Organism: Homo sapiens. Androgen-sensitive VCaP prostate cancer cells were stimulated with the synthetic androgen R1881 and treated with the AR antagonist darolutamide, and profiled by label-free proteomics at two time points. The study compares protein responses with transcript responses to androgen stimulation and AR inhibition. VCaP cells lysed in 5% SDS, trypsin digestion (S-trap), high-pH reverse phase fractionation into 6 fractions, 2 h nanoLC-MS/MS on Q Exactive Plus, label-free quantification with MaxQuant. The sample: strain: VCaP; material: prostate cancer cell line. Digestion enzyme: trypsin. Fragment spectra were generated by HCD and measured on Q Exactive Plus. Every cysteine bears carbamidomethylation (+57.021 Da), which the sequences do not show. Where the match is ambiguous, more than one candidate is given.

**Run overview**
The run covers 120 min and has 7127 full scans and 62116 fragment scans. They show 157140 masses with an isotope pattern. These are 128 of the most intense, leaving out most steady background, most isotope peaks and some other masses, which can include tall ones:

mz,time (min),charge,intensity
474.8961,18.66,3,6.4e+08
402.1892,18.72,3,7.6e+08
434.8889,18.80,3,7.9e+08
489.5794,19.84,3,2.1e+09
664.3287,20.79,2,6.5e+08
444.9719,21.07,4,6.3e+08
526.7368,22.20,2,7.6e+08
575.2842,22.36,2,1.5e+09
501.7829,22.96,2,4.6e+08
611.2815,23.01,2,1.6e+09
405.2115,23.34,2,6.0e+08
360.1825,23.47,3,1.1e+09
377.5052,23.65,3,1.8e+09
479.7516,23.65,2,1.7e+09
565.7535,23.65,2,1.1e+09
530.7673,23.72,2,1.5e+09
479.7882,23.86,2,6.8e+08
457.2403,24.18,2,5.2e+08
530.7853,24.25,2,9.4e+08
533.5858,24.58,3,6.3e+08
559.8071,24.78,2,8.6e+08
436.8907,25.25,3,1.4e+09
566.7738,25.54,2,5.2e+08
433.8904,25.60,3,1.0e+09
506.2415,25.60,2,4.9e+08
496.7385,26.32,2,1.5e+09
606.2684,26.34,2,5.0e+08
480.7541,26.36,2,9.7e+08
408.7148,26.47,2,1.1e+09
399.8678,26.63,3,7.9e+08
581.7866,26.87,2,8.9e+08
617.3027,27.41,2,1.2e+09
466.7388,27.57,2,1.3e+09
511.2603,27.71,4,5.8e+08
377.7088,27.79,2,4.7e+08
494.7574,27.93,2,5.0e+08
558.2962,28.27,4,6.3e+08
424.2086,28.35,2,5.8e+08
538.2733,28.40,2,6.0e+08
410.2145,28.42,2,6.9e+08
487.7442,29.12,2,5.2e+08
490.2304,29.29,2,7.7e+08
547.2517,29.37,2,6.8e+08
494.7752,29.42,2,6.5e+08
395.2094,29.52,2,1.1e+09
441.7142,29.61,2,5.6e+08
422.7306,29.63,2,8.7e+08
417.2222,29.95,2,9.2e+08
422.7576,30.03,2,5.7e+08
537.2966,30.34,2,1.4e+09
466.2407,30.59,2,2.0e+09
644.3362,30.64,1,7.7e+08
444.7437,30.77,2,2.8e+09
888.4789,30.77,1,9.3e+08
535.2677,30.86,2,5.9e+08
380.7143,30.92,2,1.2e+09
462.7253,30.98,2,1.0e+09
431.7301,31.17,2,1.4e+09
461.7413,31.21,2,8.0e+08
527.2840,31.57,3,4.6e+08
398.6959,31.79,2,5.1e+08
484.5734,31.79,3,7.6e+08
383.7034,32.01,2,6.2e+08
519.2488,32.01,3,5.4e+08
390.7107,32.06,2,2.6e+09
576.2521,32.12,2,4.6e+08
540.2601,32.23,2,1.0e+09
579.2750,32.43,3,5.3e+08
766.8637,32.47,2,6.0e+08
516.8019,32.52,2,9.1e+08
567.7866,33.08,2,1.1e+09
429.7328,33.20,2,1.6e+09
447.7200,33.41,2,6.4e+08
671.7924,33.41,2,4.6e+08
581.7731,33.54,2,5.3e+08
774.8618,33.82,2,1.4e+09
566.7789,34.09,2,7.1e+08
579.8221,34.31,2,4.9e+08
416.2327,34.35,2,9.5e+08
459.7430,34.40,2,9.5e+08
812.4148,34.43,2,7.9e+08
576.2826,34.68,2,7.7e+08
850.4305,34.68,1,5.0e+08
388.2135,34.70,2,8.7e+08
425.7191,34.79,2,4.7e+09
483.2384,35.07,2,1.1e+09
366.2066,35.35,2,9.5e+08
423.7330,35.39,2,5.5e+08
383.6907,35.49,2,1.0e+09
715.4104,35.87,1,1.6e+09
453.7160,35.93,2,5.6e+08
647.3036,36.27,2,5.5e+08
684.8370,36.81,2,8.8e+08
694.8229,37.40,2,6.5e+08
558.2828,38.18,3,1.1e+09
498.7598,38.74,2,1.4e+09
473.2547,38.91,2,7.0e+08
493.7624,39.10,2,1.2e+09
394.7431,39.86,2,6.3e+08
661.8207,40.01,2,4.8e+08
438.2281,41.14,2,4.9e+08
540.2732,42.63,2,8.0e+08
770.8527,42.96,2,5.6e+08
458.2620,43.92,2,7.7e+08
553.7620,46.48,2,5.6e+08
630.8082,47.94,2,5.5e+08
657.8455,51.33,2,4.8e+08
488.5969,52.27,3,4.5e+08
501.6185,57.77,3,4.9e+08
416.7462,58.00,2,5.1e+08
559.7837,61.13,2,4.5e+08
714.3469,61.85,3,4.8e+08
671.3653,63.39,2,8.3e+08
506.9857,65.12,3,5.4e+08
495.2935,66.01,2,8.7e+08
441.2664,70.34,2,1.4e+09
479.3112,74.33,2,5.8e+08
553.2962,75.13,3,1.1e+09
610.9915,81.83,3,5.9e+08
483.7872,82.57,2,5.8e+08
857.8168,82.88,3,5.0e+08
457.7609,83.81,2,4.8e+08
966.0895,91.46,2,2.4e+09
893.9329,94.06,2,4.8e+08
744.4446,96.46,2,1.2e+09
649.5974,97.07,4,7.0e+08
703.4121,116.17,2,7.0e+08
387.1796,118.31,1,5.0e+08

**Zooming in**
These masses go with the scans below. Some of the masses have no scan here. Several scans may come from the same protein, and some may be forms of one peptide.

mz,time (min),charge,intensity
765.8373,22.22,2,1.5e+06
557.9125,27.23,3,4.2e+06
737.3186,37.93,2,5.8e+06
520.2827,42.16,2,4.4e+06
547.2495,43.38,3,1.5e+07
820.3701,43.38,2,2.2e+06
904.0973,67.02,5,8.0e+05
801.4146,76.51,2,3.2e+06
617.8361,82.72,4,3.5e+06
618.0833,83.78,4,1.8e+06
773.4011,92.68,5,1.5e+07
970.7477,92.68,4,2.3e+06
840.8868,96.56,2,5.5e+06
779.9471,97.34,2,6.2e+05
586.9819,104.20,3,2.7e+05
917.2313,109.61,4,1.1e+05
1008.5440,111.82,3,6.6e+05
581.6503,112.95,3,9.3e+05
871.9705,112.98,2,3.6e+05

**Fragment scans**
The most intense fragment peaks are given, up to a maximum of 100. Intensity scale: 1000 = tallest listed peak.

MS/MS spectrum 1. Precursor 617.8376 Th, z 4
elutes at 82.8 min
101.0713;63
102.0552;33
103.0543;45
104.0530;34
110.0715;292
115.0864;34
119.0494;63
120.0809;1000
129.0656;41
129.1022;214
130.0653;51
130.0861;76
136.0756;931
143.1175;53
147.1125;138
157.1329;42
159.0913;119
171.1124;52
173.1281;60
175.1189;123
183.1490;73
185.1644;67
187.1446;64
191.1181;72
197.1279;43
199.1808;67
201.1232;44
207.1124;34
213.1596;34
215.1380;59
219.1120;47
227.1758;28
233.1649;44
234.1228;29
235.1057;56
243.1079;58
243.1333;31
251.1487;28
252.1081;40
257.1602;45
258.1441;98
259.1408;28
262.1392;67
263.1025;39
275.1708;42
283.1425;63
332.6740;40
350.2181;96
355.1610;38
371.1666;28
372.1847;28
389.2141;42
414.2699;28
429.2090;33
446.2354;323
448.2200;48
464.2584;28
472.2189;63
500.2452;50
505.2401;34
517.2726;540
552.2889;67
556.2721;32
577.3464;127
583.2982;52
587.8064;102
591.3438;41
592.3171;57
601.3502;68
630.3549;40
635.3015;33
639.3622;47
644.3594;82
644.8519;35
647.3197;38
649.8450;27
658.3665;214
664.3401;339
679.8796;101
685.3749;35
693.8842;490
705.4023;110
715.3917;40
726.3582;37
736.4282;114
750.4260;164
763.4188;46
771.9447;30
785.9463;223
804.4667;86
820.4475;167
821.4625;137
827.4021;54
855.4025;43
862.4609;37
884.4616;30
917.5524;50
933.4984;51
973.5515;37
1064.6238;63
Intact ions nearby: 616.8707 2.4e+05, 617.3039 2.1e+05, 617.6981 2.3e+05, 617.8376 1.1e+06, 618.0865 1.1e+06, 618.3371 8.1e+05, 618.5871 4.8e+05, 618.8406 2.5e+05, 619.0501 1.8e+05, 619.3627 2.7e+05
Peptide matches:
1. VLHNQLVLFHNAIAAYFAGNQK [99%]
Ions assigned:
147.11 y1
275.17 y2
389.21 y3
446.24 y4
517.27 y5
259.14 y5^2
664.34 y6
332.67 y6^2
827.40 y7
213.16 b2
350.22 b3
464.26 b4
592.32 b5
705.40 b6
804.47 b7
917.55 b8
1064.62 b9
601.35 b10^2
658.37 b11^2
693.88 b12^2
750.43 b13^2
785.95 b14^2
821.46 b15^2
129.10 y1-H2O
130.09 y1-NH3
257.16 y2-H2O
258.14 y2-NH3
372.18 y3-NH3
429.21 y4-NH3
500.25 y5-NH3
647.32 y6-NH3
685.37 b12-NH3^2
185.16 a2
129.07 int. AG
191.12 int. FA-CO
207.11 int. AY-CO
219.11 int. FA
235.11 int. AY
243.11 int. NQ
251.15 int. LH
252.11 int. HN
371.17 int. AGNQ
101.07 Imm-Q
110.07 Imm-H
120.08 Imm-F
136.08 Imm-Y

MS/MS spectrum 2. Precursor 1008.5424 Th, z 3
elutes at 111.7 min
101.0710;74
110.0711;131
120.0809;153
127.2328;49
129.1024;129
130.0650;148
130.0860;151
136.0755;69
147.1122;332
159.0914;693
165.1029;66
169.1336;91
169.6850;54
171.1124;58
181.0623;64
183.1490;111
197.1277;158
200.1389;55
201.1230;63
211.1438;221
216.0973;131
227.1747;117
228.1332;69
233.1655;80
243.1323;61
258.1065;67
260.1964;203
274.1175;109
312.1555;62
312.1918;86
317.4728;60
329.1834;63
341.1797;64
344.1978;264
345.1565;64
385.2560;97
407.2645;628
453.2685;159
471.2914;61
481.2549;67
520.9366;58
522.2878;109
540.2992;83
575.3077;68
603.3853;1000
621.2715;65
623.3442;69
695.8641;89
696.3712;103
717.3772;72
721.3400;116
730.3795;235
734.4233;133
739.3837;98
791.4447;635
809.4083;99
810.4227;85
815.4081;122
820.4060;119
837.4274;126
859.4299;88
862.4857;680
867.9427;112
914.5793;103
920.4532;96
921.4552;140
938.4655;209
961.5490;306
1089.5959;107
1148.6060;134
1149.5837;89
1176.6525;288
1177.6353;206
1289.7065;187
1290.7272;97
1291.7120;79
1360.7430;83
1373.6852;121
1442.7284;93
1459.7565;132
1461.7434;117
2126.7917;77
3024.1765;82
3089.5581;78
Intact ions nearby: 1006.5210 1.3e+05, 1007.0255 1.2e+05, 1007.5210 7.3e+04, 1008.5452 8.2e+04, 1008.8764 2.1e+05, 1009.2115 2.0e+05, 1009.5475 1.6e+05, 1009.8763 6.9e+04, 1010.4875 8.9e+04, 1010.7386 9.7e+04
Peptide matches:
1. QEPFHVVTPLLESWALSQVAGMPVFLK [99%]
Ions assigned:
147.11 y1
260.20 y2
407.26 y3
603.39 y5
734.42 y6
791.44 y7
862.49 y8
961.55 y9
1089.60 y10
1176.65 y11
1289.71 y12
1360.74 y13
258.11 b2
837.43 b7
938.47 b8
1148.61 b10
695.86 b12^2
739.38 b13^2
867.94 b15^2
129.10 y1-H2O
130.09 y1-NH3
621.27 b5-H2O
721.34 b6-NH3
820.41 b7-NH3
920.45 b8-H2O
921.46 b8-NH3
1373.69 b12-NH3
1459.76 b13-H2O
730.38 b13-H2O^2
859.43 b15-NH3^2
101.07 a1
169.13 int. PV-CO
171.11 int. VA
183.15 int. PL-CO
197.13 int. PV
200.14 int. QV-CO
201.12 int. VT
211.14 int. PL
216.10 int. SQ
227.17 int. LL
228.13 int. QV
243.13 int. LE
274.12 int. SW
312.19 int. TPL
344.20 int. PVF
345.16 int. SWA
453.27 int. PLLE
481.25 int. PFHV
540.30 int. PLLES
110.07 Imm-H
120.08 Imm-F
159.09 Imm-W
696.37 b12^2 M+1

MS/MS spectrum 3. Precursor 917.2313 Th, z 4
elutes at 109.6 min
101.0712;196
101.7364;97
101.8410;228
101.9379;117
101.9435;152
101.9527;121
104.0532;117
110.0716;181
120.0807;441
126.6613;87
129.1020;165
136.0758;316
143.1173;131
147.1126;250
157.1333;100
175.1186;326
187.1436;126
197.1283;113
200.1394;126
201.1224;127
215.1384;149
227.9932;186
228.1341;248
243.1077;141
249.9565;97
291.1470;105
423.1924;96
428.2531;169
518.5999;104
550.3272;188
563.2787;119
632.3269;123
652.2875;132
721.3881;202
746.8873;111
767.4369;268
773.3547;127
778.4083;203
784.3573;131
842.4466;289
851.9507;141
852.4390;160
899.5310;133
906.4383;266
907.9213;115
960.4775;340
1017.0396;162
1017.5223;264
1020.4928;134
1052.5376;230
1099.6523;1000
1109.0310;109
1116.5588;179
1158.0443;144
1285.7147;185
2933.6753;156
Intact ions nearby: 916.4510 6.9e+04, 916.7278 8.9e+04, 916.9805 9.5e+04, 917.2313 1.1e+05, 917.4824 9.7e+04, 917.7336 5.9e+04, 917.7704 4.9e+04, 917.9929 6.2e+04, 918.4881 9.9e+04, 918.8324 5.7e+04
Peptide matches: not identified

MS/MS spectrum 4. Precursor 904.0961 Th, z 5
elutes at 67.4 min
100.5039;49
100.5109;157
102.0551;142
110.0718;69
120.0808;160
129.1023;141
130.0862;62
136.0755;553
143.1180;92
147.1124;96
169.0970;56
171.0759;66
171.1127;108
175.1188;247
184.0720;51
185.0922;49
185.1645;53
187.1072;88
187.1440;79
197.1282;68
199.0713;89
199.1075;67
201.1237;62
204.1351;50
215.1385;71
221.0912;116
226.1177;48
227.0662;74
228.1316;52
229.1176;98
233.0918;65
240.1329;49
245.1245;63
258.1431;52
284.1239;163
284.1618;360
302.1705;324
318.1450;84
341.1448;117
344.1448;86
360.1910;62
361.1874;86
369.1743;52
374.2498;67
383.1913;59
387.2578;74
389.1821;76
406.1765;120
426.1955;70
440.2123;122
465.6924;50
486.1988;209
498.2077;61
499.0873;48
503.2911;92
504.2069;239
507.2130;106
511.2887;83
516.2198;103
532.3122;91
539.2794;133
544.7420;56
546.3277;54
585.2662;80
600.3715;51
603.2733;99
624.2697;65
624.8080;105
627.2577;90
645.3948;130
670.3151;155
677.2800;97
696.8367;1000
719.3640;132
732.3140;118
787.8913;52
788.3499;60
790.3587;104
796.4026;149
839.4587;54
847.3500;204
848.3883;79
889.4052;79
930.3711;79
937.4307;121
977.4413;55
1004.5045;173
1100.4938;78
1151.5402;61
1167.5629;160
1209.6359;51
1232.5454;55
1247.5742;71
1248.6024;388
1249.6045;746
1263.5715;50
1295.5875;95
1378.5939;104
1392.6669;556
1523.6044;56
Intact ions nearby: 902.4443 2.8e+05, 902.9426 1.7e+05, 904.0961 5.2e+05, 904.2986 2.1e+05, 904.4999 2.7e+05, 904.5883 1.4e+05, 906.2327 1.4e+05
Peptide matches: no reliable match

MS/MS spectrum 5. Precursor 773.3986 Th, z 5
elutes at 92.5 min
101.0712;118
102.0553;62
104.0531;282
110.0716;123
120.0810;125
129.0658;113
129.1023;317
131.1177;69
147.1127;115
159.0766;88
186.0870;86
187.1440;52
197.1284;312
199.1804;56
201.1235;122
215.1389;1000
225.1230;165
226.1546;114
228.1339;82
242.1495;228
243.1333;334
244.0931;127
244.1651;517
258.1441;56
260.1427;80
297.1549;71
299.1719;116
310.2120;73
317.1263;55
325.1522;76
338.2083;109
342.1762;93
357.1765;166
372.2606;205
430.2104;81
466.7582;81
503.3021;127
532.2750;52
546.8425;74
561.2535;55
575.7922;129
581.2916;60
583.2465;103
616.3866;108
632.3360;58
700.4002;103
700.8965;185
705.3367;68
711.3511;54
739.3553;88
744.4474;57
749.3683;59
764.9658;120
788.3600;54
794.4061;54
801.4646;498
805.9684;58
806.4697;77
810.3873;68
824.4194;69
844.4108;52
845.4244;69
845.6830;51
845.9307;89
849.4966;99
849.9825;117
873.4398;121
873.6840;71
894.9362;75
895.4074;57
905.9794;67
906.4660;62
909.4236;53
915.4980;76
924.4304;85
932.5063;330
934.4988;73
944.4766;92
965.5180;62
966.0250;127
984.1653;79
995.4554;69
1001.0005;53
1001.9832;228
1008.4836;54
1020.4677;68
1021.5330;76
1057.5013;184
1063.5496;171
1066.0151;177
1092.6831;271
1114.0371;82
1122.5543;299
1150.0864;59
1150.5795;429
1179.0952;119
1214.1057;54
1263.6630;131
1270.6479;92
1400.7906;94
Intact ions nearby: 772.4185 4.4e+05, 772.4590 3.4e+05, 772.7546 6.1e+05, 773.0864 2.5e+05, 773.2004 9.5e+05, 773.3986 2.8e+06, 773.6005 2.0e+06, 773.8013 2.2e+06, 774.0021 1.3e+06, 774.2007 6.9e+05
Peptide matches:
1. EIIQDVTLHDLDVANARPQGGQDILSMMGQLMKPK isolated at M+1 [45%]
2. EIIQDVTLHDLDVAN[Deamidated]ARPQGGQDILSMMGQLMKPK [30%]
3. EIIQDVTLHDLDVANARPQ[Deamidated]GGQDILSMMGQLMKPK [5%]
4. EIIQDVTLHDLDVANARPQGGQ[Deamidated]DILSMMGQLMKPK [5%]
5. something else [15%]
Ions assigned under the best match:
147.11 y1
244.17 y2
372.26 y3
503.30 y4
616.39 y5
744.45 y6
801.46 y7
932.51 y8
466.76 y8^2
1063.55 y9
532.28 y9^2
1150.58 y10
575.79 y10^2
1263.66 y11
632.34 y11^2
984.17 y27^3
243.13 b2
129.10 y1-H2O
226.15 y2-H2O
225.12 b2-H2O
338.21 b3-H2O
581.29 b5-H2O
102.06 a1
215.14 a2
186.09 int. AN
201.12 int. VT
242.15 int. IQ
244.09 int. QD
260.14 int. MK
299.17 int. GQL
317.13 int. MGQ
357.18 int. IQD
430.21 int. MGQL
583.25 int. PQGGQD
101.07 Imm-Q
104.05 Imm-M
110.07 Imm-H

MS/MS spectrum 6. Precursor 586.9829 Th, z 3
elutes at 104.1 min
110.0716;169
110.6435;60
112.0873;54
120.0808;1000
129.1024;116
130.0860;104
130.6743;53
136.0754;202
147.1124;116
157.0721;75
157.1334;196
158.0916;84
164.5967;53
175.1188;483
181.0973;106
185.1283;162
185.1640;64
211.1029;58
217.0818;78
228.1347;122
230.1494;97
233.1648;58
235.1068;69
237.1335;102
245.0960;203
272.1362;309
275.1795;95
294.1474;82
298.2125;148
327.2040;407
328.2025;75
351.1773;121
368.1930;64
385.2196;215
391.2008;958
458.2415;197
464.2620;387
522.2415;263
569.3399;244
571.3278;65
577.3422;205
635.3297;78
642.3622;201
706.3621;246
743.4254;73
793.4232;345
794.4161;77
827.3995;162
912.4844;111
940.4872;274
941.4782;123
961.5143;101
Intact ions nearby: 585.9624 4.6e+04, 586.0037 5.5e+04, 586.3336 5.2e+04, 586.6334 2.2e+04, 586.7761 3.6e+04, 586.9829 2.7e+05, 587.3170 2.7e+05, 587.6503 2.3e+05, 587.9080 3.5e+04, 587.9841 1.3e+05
Peptide matches:
1. VHNLITDFLALMPM[Oxidation]K [99%]
Ions assigned:
147.11 y1
294.15 y2
391.20 y3
522.24 y4
635.33 y5
706.36 y6
237.13 b2
351.18 b3
464.26 b4
577.34 b5
793.42 b7
940.49 b8
129.10 y1-H2O
130.09 y1-NH3
230.15 y2-CH4SO
327.20 y3-CH4SO
458.24 y4-CH4SO
571.33 y5-CH4SO
642.36 y6-CH4SO
157.13 int. LA-CO
185.13 int. LA
217.08 int. TD
228.13 int. NL
245.10 int. PM[Oxidation]
298.21 int. LAL
110.07 Imm-H
120.08 Imm-F

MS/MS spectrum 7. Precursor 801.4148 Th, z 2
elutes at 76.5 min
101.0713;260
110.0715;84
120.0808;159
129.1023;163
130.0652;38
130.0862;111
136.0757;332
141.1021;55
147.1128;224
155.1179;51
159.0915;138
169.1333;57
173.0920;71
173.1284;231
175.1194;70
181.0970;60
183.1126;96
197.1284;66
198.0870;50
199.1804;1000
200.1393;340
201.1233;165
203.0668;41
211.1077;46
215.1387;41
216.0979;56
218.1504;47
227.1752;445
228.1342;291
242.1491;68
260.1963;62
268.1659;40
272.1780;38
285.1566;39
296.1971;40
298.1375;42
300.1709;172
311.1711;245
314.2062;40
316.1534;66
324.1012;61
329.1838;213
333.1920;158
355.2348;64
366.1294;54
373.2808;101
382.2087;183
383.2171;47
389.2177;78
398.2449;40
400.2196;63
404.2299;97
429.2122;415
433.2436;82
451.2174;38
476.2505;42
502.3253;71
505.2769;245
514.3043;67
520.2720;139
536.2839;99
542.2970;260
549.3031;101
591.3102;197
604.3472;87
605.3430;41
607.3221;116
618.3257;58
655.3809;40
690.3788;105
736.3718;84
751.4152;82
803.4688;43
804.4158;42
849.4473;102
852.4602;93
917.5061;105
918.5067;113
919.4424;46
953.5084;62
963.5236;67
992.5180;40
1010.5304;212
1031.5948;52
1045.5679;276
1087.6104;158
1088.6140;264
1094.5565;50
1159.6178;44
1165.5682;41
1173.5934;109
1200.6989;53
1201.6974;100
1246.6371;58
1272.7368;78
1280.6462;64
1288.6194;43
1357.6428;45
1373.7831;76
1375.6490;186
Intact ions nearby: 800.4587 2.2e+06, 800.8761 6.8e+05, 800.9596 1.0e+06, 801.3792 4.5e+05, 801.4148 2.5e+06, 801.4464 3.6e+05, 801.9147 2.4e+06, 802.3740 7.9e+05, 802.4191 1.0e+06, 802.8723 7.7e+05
Peptide matches:
1. ILSDYGTTFVTAWK [99%]
Ions assigned:
147.11 y1
333.19 y2
404.23 y3
505.28 y4
604.35 y5
751.42 y6
852.46 y7
953.51 y8
1010.53 y9
1173.59 y10
1288.62 y11
1375.65 y12
227.18 b2
314.21 b3
129.10 y1-H2O
130.09 y1-NH3
992.52 y9-H2O
1357.64 y12-H2O
296.20 b3-H2O
199.18 a2
366.13 int. SDY
120.08 Imm-F
136.08 Imm-Y
159.09 Imm-W
Apparently also in the isolation window: NLTALGLNLVASGGTAK, charge 2, m/z 800.46; its peaks: y2 218.15, b2 228.13, b3 329.18, b4 400.22, y5 433.24, y6 520.27, y7 591.31, y8 690.38, y10 917.51, y12 1087.61, y13 1200.70

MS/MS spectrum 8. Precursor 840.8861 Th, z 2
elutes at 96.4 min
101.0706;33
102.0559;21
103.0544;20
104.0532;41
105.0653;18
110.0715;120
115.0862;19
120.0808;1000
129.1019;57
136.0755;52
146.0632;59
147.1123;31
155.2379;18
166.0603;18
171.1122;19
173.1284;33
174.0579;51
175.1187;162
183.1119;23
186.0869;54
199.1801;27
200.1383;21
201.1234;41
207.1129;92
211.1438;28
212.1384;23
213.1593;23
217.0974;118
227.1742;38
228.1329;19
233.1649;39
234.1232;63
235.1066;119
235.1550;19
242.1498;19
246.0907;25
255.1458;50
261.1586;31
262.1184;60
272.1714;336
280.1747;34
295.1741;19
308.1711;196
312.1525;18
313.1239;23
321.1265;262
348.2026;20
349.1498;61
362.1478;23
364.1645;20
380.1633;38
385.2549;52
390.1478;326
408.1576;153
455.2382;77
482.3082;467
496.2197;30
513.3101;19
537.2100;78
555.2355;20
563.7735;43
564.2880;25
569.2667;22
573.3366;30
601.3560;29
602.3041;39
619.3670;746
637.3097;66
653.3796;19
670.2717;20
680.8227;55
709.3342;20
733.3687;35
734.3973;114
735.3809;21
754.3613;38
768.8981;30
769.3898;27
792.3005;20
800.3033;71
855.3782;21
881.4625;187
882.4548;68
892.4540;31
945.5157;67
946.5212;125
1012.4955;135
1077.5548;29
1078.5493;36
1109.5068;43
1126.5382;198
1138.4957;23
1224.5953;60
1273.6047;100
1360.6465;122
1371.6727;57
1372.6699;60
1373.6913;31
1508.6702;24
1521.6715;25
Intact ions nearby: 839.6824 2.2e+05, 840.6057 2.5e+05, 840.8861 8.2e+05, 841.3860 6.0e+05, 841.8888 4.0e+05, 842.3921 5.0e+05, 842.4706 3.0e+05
Peptide matches:
1. [Acetyl]-MFSFNMFDHPIPR [99%]
Ions assigned:
175.12 y1
272.17 y2
385.25 y3
482.31 y4
619.37 y5
734.40 y6
881.46 y7
1012.50 y8
1126.54 y9
563.77 y9^2
1273.60 y10
637.31 y10^2
1360.65 y11
680.82 y11^2
754.36 y12^2
174.06 b1
321.13 b2
408.16 b3
800.30 b6
255.15 y2-NH3
1109.51 y9-NH3
390.15 b3-H2O
537.21 b4-H2O
146.06 a1
380.16 a3
207.11 int. FS-CO
211.14 int. PI
217.10 int. FS-H2O
234.12 int. FN-CO
235.11 int. FS
246.09 int. NM
262.12 int. FN
348.20 int. HPI
349.15 int. SFN
496.22 int. FSFN
104.05 Imm-M
110.07 Imm-H
120.08 Imm-F

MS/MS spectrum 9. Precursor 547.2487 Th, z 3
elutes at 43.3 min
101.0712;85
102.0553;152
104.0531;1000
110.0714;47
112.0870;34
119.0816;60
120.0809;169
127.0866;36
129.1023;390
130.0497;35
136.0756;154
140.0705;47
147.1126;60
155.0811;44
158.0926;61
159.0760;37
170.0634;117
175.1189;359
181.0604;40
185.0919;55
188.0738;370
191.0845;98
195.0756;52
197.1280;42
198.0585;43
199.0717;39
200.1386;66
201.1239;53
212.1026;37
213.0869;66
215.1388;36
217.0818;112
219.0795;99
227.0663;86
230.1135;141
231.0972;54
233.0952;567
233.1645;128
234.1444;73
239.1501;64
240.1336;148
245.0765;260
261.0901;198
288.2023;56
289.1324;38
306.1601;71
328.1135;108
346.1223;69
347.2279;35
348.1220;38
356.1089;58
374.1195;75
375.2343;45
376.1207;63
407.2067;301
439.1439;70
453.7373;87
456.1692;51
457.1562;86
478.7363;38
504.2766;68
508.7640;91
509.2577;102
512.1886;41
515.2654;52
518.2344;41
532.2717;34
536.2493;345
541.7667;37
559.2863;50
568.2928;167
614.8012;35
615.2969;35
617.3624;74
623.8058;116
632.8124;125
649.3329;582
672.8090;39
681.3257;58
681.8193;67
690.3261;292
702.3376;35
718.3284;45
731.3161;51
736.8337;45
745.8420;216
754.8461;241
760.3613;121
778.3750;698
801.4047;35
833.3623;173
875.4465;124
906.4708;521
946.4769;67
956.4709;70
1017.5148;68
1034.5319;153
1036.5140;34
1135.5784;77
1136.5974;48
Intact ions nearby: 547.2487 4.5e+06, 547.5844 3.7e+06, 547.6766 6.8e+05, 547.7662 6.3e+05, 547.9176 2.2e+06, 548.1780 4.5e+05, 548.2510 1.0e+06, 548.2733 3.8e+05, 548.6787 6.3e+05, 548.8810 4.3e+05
Peptide matches:
1. MEDETQKELETMR [99%]
Ions assigned:
175.12 y1
306.16 y2
407.21 y3
536.25 y4
649.33 y5
778.38 y6
906.47 y7
453.74 y7^2
1034.53 y8
1135.58 y9
568.29 y9^2
632.81 y10^2
690.33 y11^2
754.85 y12^2
261.09 b2
376.12 b3
158.09 y1-NH3
289.13 y2-NH3
518.23 y4-H2O
760.36 y6-H2O
508.76 y8-H2O^2
509.26 y8-NH3^2
559.29 y9-H2O^2
623.81 y10-H2O^2
681.33 y11-H2O^2
681.82 y11-NH3^2
745.84 y12-H2O^2
233.10 a2
348.12 a3
212.10 int. TQ-H2O
213.09 int. ET-H2O
217.08 int. ED-CO
227.07 int. ED-H2O
230.11 int. TQ
231.10 int. ET
245.08 int. ED
328.11 int. DET-H2O
346.12 int. DET
356.11 int. EDE-H2O
374.12 int. EDE
101.07 Imm-Q
102.06 Imm-E
104.05 Imm-M
112.09 Imm-R-NH3

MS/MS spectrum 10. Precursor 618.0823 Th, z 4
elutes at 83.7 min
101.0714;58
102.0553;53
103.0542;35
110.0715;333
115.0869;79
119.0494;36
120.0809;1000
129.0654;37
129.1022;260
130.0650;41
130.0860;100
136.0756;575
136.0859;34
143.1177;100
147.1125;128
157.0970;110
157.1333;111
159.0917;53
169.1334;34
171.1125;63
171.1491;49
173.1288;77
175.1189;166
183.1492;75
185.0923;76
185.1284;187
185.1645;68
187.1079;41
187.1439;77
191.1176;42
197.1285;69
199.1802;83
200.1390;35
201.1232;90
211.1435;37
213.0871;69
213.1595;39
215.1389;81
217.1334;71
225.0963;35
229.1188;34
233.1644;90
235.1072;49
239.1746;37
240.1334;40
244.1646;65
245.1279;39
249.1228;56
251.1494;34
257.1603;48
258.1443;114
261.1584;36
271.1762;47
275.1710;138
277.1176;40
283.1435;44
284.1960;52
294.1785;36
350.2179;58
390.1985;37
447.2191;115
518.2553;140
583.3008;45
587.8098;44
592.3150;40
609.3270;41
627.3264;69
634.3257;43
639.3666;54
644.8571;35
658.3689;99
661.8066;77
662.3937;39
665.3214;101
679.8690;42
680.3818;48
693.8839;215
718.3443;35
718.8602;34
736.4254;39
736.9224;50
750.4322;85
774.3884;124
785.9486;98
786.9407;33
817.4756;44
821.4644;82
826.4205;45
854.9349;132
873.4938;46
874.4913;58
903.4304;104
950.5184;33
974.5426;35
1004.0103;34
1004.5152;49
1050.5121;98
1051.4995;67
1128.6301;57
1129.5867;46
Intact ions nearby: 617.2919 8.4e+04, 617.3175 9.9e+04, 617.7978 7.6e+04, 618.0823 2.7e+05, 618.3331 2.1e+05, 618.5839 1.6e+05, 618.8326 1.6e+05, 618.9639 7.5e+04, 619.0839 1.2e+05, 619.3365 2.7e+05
Compared with scan 1, the neutral mass is about 0.98 Da heavier. Shared peaks include scan 1's b5, b11^2, b12^2, b13^2, b14^2, b15^2, y1 and y2. Shifted by that mass: that scan's y3 to 390.20, y4 to 447.22, y5 to 518.26, y6 to 665.32.
Peptide matches:
1. VLHNQLVLFHNAIAAYFAGN[Deamidated]QK [99%]
Ions assigned:
147.11 y1
275.17 y2
390.20 y3
447.22 y4
518.26 y5
665.32 y6
213.16 b2
350.22 b3
592.32 b5
658.37 b11^2
693.88 b12^2
750.43 b13^2
785.95 b14^2
821.46 b15^2
129.10 y1-H2O
130.09 y1-NH3
257.16 y2-H2O
258.14 y2-NH3
185.16 a2
129.07 int. AG
157.13 int. AI-CO
185.13 int. AI
233.16 int. LF-CO
235.11 int. AY
251.15 int. LH
261.16 int. LF
101.07 Imm-Q
110.07 Imm-H
120.08 Imm-F
136.08 Imm-Y

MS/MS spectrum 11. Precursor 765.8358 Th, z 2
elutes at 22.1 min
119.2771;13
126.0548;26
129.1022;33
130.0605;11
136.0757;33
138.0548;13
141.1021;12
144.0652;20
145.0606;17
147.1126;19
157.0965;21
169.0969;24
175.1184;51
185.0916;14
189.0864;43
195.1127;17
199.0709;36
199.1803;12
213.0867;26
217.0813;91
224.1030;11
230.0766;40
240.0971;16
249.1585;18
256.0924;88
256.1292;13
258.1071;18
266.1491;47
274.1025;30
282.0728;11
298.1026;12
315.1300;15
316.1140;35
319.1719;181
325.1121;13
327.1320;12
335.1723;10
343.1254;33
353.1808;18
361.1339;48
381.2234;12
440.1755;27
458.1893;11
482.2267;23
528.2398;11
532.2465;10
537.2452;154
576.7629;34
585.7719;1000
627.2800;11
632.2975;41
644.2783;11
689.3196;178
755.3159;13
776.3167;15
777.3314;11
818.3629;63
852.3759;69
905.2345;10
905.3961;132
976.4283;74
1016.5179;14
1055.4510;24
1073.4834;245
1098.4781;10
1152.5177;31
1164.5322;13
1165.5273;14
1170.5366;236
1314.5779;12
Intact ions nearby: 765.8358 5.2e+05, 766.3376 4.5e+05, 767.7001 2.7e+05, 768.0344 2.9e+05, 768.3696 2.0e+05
Peptide matches:
1. DTGSPPASEGPTDGSR [99%]
Ions assigned:
175.12 y1
319.17 y3
632.30 y6
689.32 y7
818.36 y8
905.40 y9
976.43 y10
1073.48 y11
537.25 y11^2
1170.54 y12
585.77 y12^2
1314.58 y14
217.08 b2
274.10 b3
361.13 b4
458.19 b5
528.24 y11-H2O^2
1152.52 y12-H2O
576.76 y12-H2O^2
199.07 b2-H2O
256.09 b3-H2O
343.13 b4-H2O
440.18 b5-H2O
189.09 a2
141.10 int. PA-CO
145.06 int. GS
157.10 int. SP-CO
169.10 int. PA
185.09 int. SP
195.11 int. PP
256.13 int. PAS
266.15 int. PPA
353.18 int. SPPA
482.23 int. PPASE

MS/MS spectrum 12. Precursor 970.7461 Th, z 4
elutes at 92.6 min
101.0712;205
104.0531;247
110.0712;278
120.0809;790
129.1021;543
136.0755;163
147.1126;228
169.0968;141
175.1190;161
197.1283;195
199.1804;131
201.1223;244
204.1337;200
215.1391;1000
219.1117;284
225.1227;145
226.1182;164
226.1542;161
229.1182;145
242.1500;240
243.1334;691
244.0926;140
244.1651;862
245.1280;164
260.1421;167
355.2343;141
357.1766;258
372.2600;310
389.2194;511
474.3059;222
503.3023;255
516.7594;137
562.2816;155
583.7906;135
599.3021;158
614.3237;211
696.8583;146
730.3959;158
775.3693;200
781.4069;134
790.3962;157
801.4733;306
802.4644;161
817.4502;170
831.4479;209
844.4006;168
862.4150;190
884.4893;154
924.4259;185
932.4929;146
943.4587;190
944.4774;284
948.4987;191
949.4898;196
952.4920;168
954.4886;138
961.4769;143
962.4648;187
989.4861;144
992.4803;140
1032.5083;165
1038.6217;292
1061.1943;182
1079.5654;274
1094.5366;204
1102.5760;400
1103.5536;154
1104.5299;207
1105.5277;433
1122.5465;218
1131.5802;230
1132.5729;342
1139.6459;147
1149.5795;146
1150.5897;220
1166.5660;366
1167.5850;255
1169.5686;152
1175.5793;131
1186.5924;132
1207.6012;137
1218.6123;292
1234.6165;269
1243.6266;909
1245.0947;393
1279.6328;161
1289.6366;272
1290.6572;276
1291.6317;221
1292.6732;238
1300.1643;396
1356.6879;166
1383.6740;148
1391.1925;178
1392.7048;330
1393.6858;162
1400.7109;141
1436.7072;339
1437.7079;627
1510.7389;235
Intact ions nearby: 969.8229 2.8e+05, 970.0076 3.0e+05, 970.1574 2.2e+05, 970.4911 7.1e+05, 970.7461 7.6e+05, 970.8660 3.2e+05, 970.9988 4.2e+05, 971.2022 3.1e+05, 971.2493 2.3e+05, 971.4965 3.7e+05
Peptide matches:
1. EIIQDVTLHDLDVANARPQGGQDILSMM[Oxidation]GQLMKPK isolated at M+2 [60%]
2. EIIQDVTLHDLDVANARPQGGQDILSM[Oxidation]MGQLMKPK isolated at M+2 [15%]
3. EIIQDVTLHDLDVANARPQGGQDILSMMGQLM[Oxidation]KPK isolated at M+2 [5%]
4. something else [20%]
The site of the modification is ambiguous.
Ions assigned under the best match:
147.11 y1
244.17 y2
372.26 y3
503.30 y4
801.47 y7
948.50 y8
1166.57 y10
583.79 y10^2
1279.63 y11
989.49 y27^3
243.13 b2
599.30 b5
1392.70 b12
696.86 b12^2
952.49 b17^2
1243.63 b23^2
1300.16 b24^2
1356.69 b25^2
1169.57 b32^3
129.10 y1-H2O
226.15 y2-H2O
355.23 y3-NH3
1102.58 y10-CH4SO
1149.58 y21-H2O^2
225.12 b2-H2O
781.41 b7-H2O
1234.62 b23-H2O^2
1291.63 b24-NH3^2
1391.19 b26-H2O^2
215.14 a2
357.18 int. IQD
101.07 Imm-Q
104.05 Imm-M
110.07 Imm-H

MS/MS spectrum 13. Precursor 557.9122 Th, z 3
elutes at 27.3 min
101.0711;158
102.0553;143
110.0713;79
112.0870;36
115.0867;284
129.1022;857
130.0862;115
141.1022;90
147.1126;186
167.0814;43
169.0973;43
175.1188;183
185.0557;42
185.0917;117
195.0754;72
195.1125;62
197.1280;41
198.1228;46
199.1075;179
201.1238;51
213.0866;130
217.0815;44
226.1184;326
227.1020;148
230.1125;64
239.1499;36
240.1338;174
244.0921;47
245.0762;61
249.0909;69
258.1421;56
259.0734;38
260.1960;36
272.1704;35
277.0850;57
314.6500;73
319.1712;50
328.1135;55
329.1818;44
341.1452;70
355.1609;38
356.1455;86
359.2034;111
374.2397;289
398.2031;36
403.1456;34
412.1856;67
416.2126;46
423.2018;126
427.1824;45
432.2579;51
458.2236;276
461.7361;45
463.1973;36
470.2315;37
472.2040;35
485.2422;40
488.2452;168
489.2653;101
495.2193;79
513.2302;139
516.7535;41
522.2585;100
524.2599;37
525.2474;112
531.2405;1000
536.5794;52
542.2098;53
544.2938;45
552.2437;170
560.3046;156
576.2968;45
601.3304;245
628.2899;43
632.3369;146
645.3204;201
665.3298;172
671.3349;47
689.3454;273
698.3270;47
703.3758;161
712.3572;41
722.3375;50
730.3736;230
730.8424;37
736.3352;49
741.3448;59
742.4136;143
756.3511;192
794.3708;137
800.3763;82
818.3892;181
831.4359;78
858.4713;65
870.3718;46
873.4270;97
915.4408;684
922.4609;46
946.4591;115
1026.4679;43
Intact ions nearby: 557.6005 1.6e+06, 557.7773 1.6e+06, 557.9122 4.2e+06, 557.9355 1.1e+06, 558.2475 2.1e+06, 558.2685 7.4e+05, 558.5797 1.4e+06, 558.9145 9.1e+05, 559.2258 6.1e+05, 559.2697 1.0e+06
Peptide matches:
1. M[Oxidation]EDETQKELETM[Oxidation]R [90%]
Ions assigned:
175.12 y1
423.20 y3
552.24 y4
665.33 y5
794.37 y6
922.46 y7
461.74 y7^2
698.33 y11^2
277.09 b2
359.20 y3-CH4SO
488.25 y4-CH4SO
601.33 y5-CH4SO
730.37 y6-CH4SO
858.47 y7-CH4SO
213.09 b2-CH4SO
259.07 b2-H2O
328.11 b3-CH4SO
249.09 a2
536.58 p-CH4SO^3
101.07 Imm-Q
102.06 Imm-E
112.09 Imm-R-NH3

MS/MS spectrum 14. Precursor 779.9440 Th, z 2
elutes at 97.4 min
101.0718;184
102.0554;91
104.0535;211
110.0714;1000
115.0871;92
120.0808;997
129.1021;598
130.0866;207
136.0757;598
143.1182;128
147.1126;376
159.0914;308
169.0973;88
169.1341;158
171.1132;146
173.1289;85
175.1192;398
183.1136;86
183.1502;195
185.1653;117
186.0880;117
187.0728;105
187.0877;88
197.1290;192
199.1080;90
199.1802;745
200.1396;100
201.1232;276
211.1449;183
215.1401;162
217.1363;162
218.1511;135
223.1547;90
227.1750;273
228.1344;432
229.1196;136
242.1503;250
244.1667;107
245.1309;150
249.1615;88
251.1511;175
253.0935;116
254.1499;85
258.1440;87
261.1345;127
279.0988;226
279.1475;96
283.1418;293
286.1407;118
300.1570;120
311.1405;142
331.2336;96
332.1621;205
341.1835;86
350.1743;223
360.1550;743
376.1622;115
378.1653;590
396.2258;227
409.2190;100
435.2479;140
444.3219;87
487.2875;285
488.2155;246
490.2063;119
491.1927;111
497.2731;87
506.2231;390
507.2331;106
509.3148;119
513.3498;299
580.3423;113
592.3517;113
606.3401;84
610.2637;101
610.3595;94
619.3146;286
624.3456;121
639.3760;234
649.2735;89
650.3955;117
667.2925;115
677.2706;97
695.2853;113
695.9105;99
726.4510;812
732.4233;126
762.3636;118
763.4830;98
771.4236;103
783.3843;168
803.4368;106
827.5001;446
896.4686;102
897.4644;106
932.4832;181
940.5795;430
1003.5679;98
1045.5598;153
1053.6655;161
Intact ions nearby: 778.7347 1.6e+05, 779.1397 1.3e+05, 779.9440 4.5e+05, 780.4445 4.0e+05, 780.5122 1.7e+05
Peptide matches:
1. [Formyl]-YSVQLLTPANLLAK [90%]
Ions assigned:
147.11 y1
218.15 y2
331.23 y3
444.32 y4
726.45 y7
827.50 y8
940.58 y9
1053.67 y10
279.10 b2
378.17 b3
506.22 b4
619.31 b5
129.10 y1-H2O
130.09 y1-NH3
200.14 y2-H2O
201.12 y2-NH3
360.16 b3-H2O
488.22 b4-H2O
350.17 a3
771.42 p-NH3^2
283.14 int. PAN
396.23 int. PANL
580.34 int. PANLLA
101.07 Imm-Q
136.08 Imm-Y

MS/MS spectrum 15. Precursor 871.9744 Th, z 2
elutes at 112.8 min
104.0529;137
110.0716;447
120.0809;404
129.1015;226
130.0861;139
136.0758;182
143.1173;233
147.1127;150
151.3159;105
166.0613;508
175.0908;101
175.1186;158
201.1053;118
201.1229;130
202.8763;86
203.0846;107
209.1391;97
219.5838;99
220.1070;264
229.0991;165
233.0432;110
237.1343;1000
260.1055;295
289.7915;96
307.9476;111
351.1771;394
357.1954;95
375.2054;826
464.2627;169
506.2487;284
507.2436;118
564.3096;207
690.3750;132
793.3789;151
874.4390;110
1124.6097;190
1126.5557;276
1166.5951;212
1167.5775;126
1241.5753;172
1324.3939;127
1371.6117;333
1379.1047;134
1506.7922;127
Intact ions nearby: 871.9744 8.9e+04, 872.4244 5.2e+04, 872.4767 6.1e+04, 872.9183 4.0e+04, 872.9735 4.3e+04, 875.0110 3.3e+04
Compared with scan 6, this peptide measures about 15.99 Da lighter. Shared peaks include that scan's b2, b3, b4 and y1. Shifted by that mass: scan 6's y3 to 375.21, y4 to 506.25.
Peptide matches:
1. VHNLITDFLALMPMK [99%]
Ions assigned:
147.11 y1
375.21 y3
506.25 y4
1166.60 y10
1506.79 y13
237.13 b2
351.18 b3
464.26 b4
1124.61 b10
129.10 y1-H2O
130.09 y1-NH3
357.20 y3-H2O
209.14 a2
201.11 int. MP-CO
229.10 int. MP
104.05 Imm-M
110.07 Imm-H
120.08 Imm-F

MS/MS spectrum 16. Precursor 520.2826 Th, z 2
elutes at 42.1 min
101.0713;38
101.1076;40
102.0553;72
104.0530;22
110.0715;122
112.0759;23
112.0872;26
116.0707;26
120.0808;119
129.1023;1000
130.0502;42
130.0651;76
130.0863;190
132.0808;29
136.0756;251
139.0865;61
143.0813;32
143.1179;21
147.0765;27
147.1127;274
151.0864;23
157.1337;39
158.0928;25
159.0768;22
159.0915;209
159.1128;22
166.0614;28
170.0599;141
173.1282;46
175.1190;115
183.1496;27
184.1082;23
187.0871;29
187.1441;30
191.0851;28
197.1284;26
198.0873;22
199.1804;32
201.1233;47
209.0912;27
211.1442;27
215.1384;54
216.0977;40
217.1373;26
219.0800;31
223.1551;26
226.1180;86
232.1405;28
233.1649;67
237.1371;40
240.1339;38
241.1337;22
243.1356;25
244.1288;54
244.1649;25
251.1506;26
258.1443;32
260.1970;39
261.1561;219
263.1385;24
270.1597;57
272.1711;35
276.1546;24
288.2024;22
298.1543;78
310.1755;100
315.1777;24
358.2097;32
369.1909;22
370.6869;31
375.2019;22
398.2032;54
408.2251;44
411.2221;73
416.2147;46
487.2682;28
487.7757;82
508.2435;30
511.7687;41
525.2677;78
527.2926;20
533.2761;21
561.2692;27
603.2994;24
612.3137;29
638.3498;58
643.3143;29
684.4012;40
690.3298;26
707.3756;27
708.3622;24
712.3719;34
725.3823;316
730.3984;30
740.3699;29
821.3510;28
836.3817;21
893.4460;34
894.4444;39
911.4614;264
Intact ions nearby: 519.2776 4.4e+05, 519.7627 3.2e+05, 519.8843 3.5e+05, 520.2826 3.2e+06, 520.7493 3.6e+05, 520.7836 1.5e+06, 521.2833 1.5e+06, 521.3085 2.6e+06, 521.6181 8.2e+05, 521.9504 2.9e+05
Peptide matches:
1. KWSLNTYK [99%]
Ions assigned:
147.11 y1
310.18 y2
411.22 y3
525.27 y4
263.14 y4^2
638.35 y5
725.38 y6
911.46 y7
315.18 b2
730.40 b6
893.45 b7
129.10 y1-H2O
130.09 y1-NH3
508.24 y4-NH3
707.38 y6-H2O
708.36 y6-NH3
894.44 y7-NH3
298.15 b2-NH3
612.31 b5-NH3
712.37 b6-H2O
101.11 a1
511.77 p-NH3^2
416.21 int. SLNT
136.08 Imm-Y
159.09 Imm-W

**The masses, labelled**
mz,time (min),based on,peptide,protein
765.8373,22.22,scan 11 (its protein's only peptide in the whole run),DTGSPPASEGPTDGSR,ITFG2 (rests on one peptide)
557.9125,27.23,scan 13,M[Oxidation]EDETQKELETM[Oxidation]R,PITPNB
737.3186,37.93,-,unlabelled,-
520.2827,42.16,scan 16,KWSLNTYK,ARFIP1
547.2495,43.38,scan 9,MEDETQKELETMR,PITPNB
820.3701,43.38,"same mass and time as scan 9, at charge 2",MEDETQKELETMR,PITPNB
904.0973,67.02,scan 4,unlabelled,-
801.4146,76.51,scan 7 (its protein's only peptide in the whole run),ILSDYGTTFVTAWK,AVL9 (rests on one peptide)
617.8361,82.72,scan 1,VLHNQLVLFHNAIAAYFAGNQK,ARFIP1
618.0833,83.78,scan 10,VLHNQLVLFHNAIAAYFAGN[Deamidated]QK,ARFIP1
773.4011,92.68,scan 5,EIIQDVTLHDLDVANARPQGGQDILSMMGQLMKPK isolated at M+1 (modification uncertain),RUVBL1
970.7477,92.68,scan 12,EIIQDVTLHDLDVANARPQGGQDILSMM[Oxidation]GQLMKPK isolated at M+2 (uncertain),"RUVBL1, if the peptide is right"
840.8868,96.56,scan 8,[Acetyl]-MFSFNMFDHPIPR,UFD1
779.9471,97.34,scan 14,[Formyl]-YSVQLLTPANLLAK,RUVBL1
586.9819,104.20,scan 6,VHNLITDFLALMPM[Oxidation]K,NUP205
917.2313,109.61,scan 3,unlabelled,-
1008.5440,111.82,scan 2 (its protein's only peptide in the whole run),QEPFHVVTPLLESWALSQVAGMPVFLK,SDSL (rests on one peptide)
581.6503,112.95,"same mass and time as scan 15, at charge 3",VHNLITDFLALMPMK,NUP205
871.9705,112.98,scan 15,VHNLITDFLALMPMK,NUP205

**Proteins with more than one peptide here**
- Scans 1, 10 and 16: 2 peptides of Arfaptin-1 (ARFIP1, P53367). These scans cover residues 130-137 and 325-346 of its 373 residues.
- Scans 5 and 14: 2 peptides of RuvB-like 1 (RUVBL1, Q9Y265). These scans cover residues 233-267 and 405-418 of its 456 residues. Scan 12 may belong here too.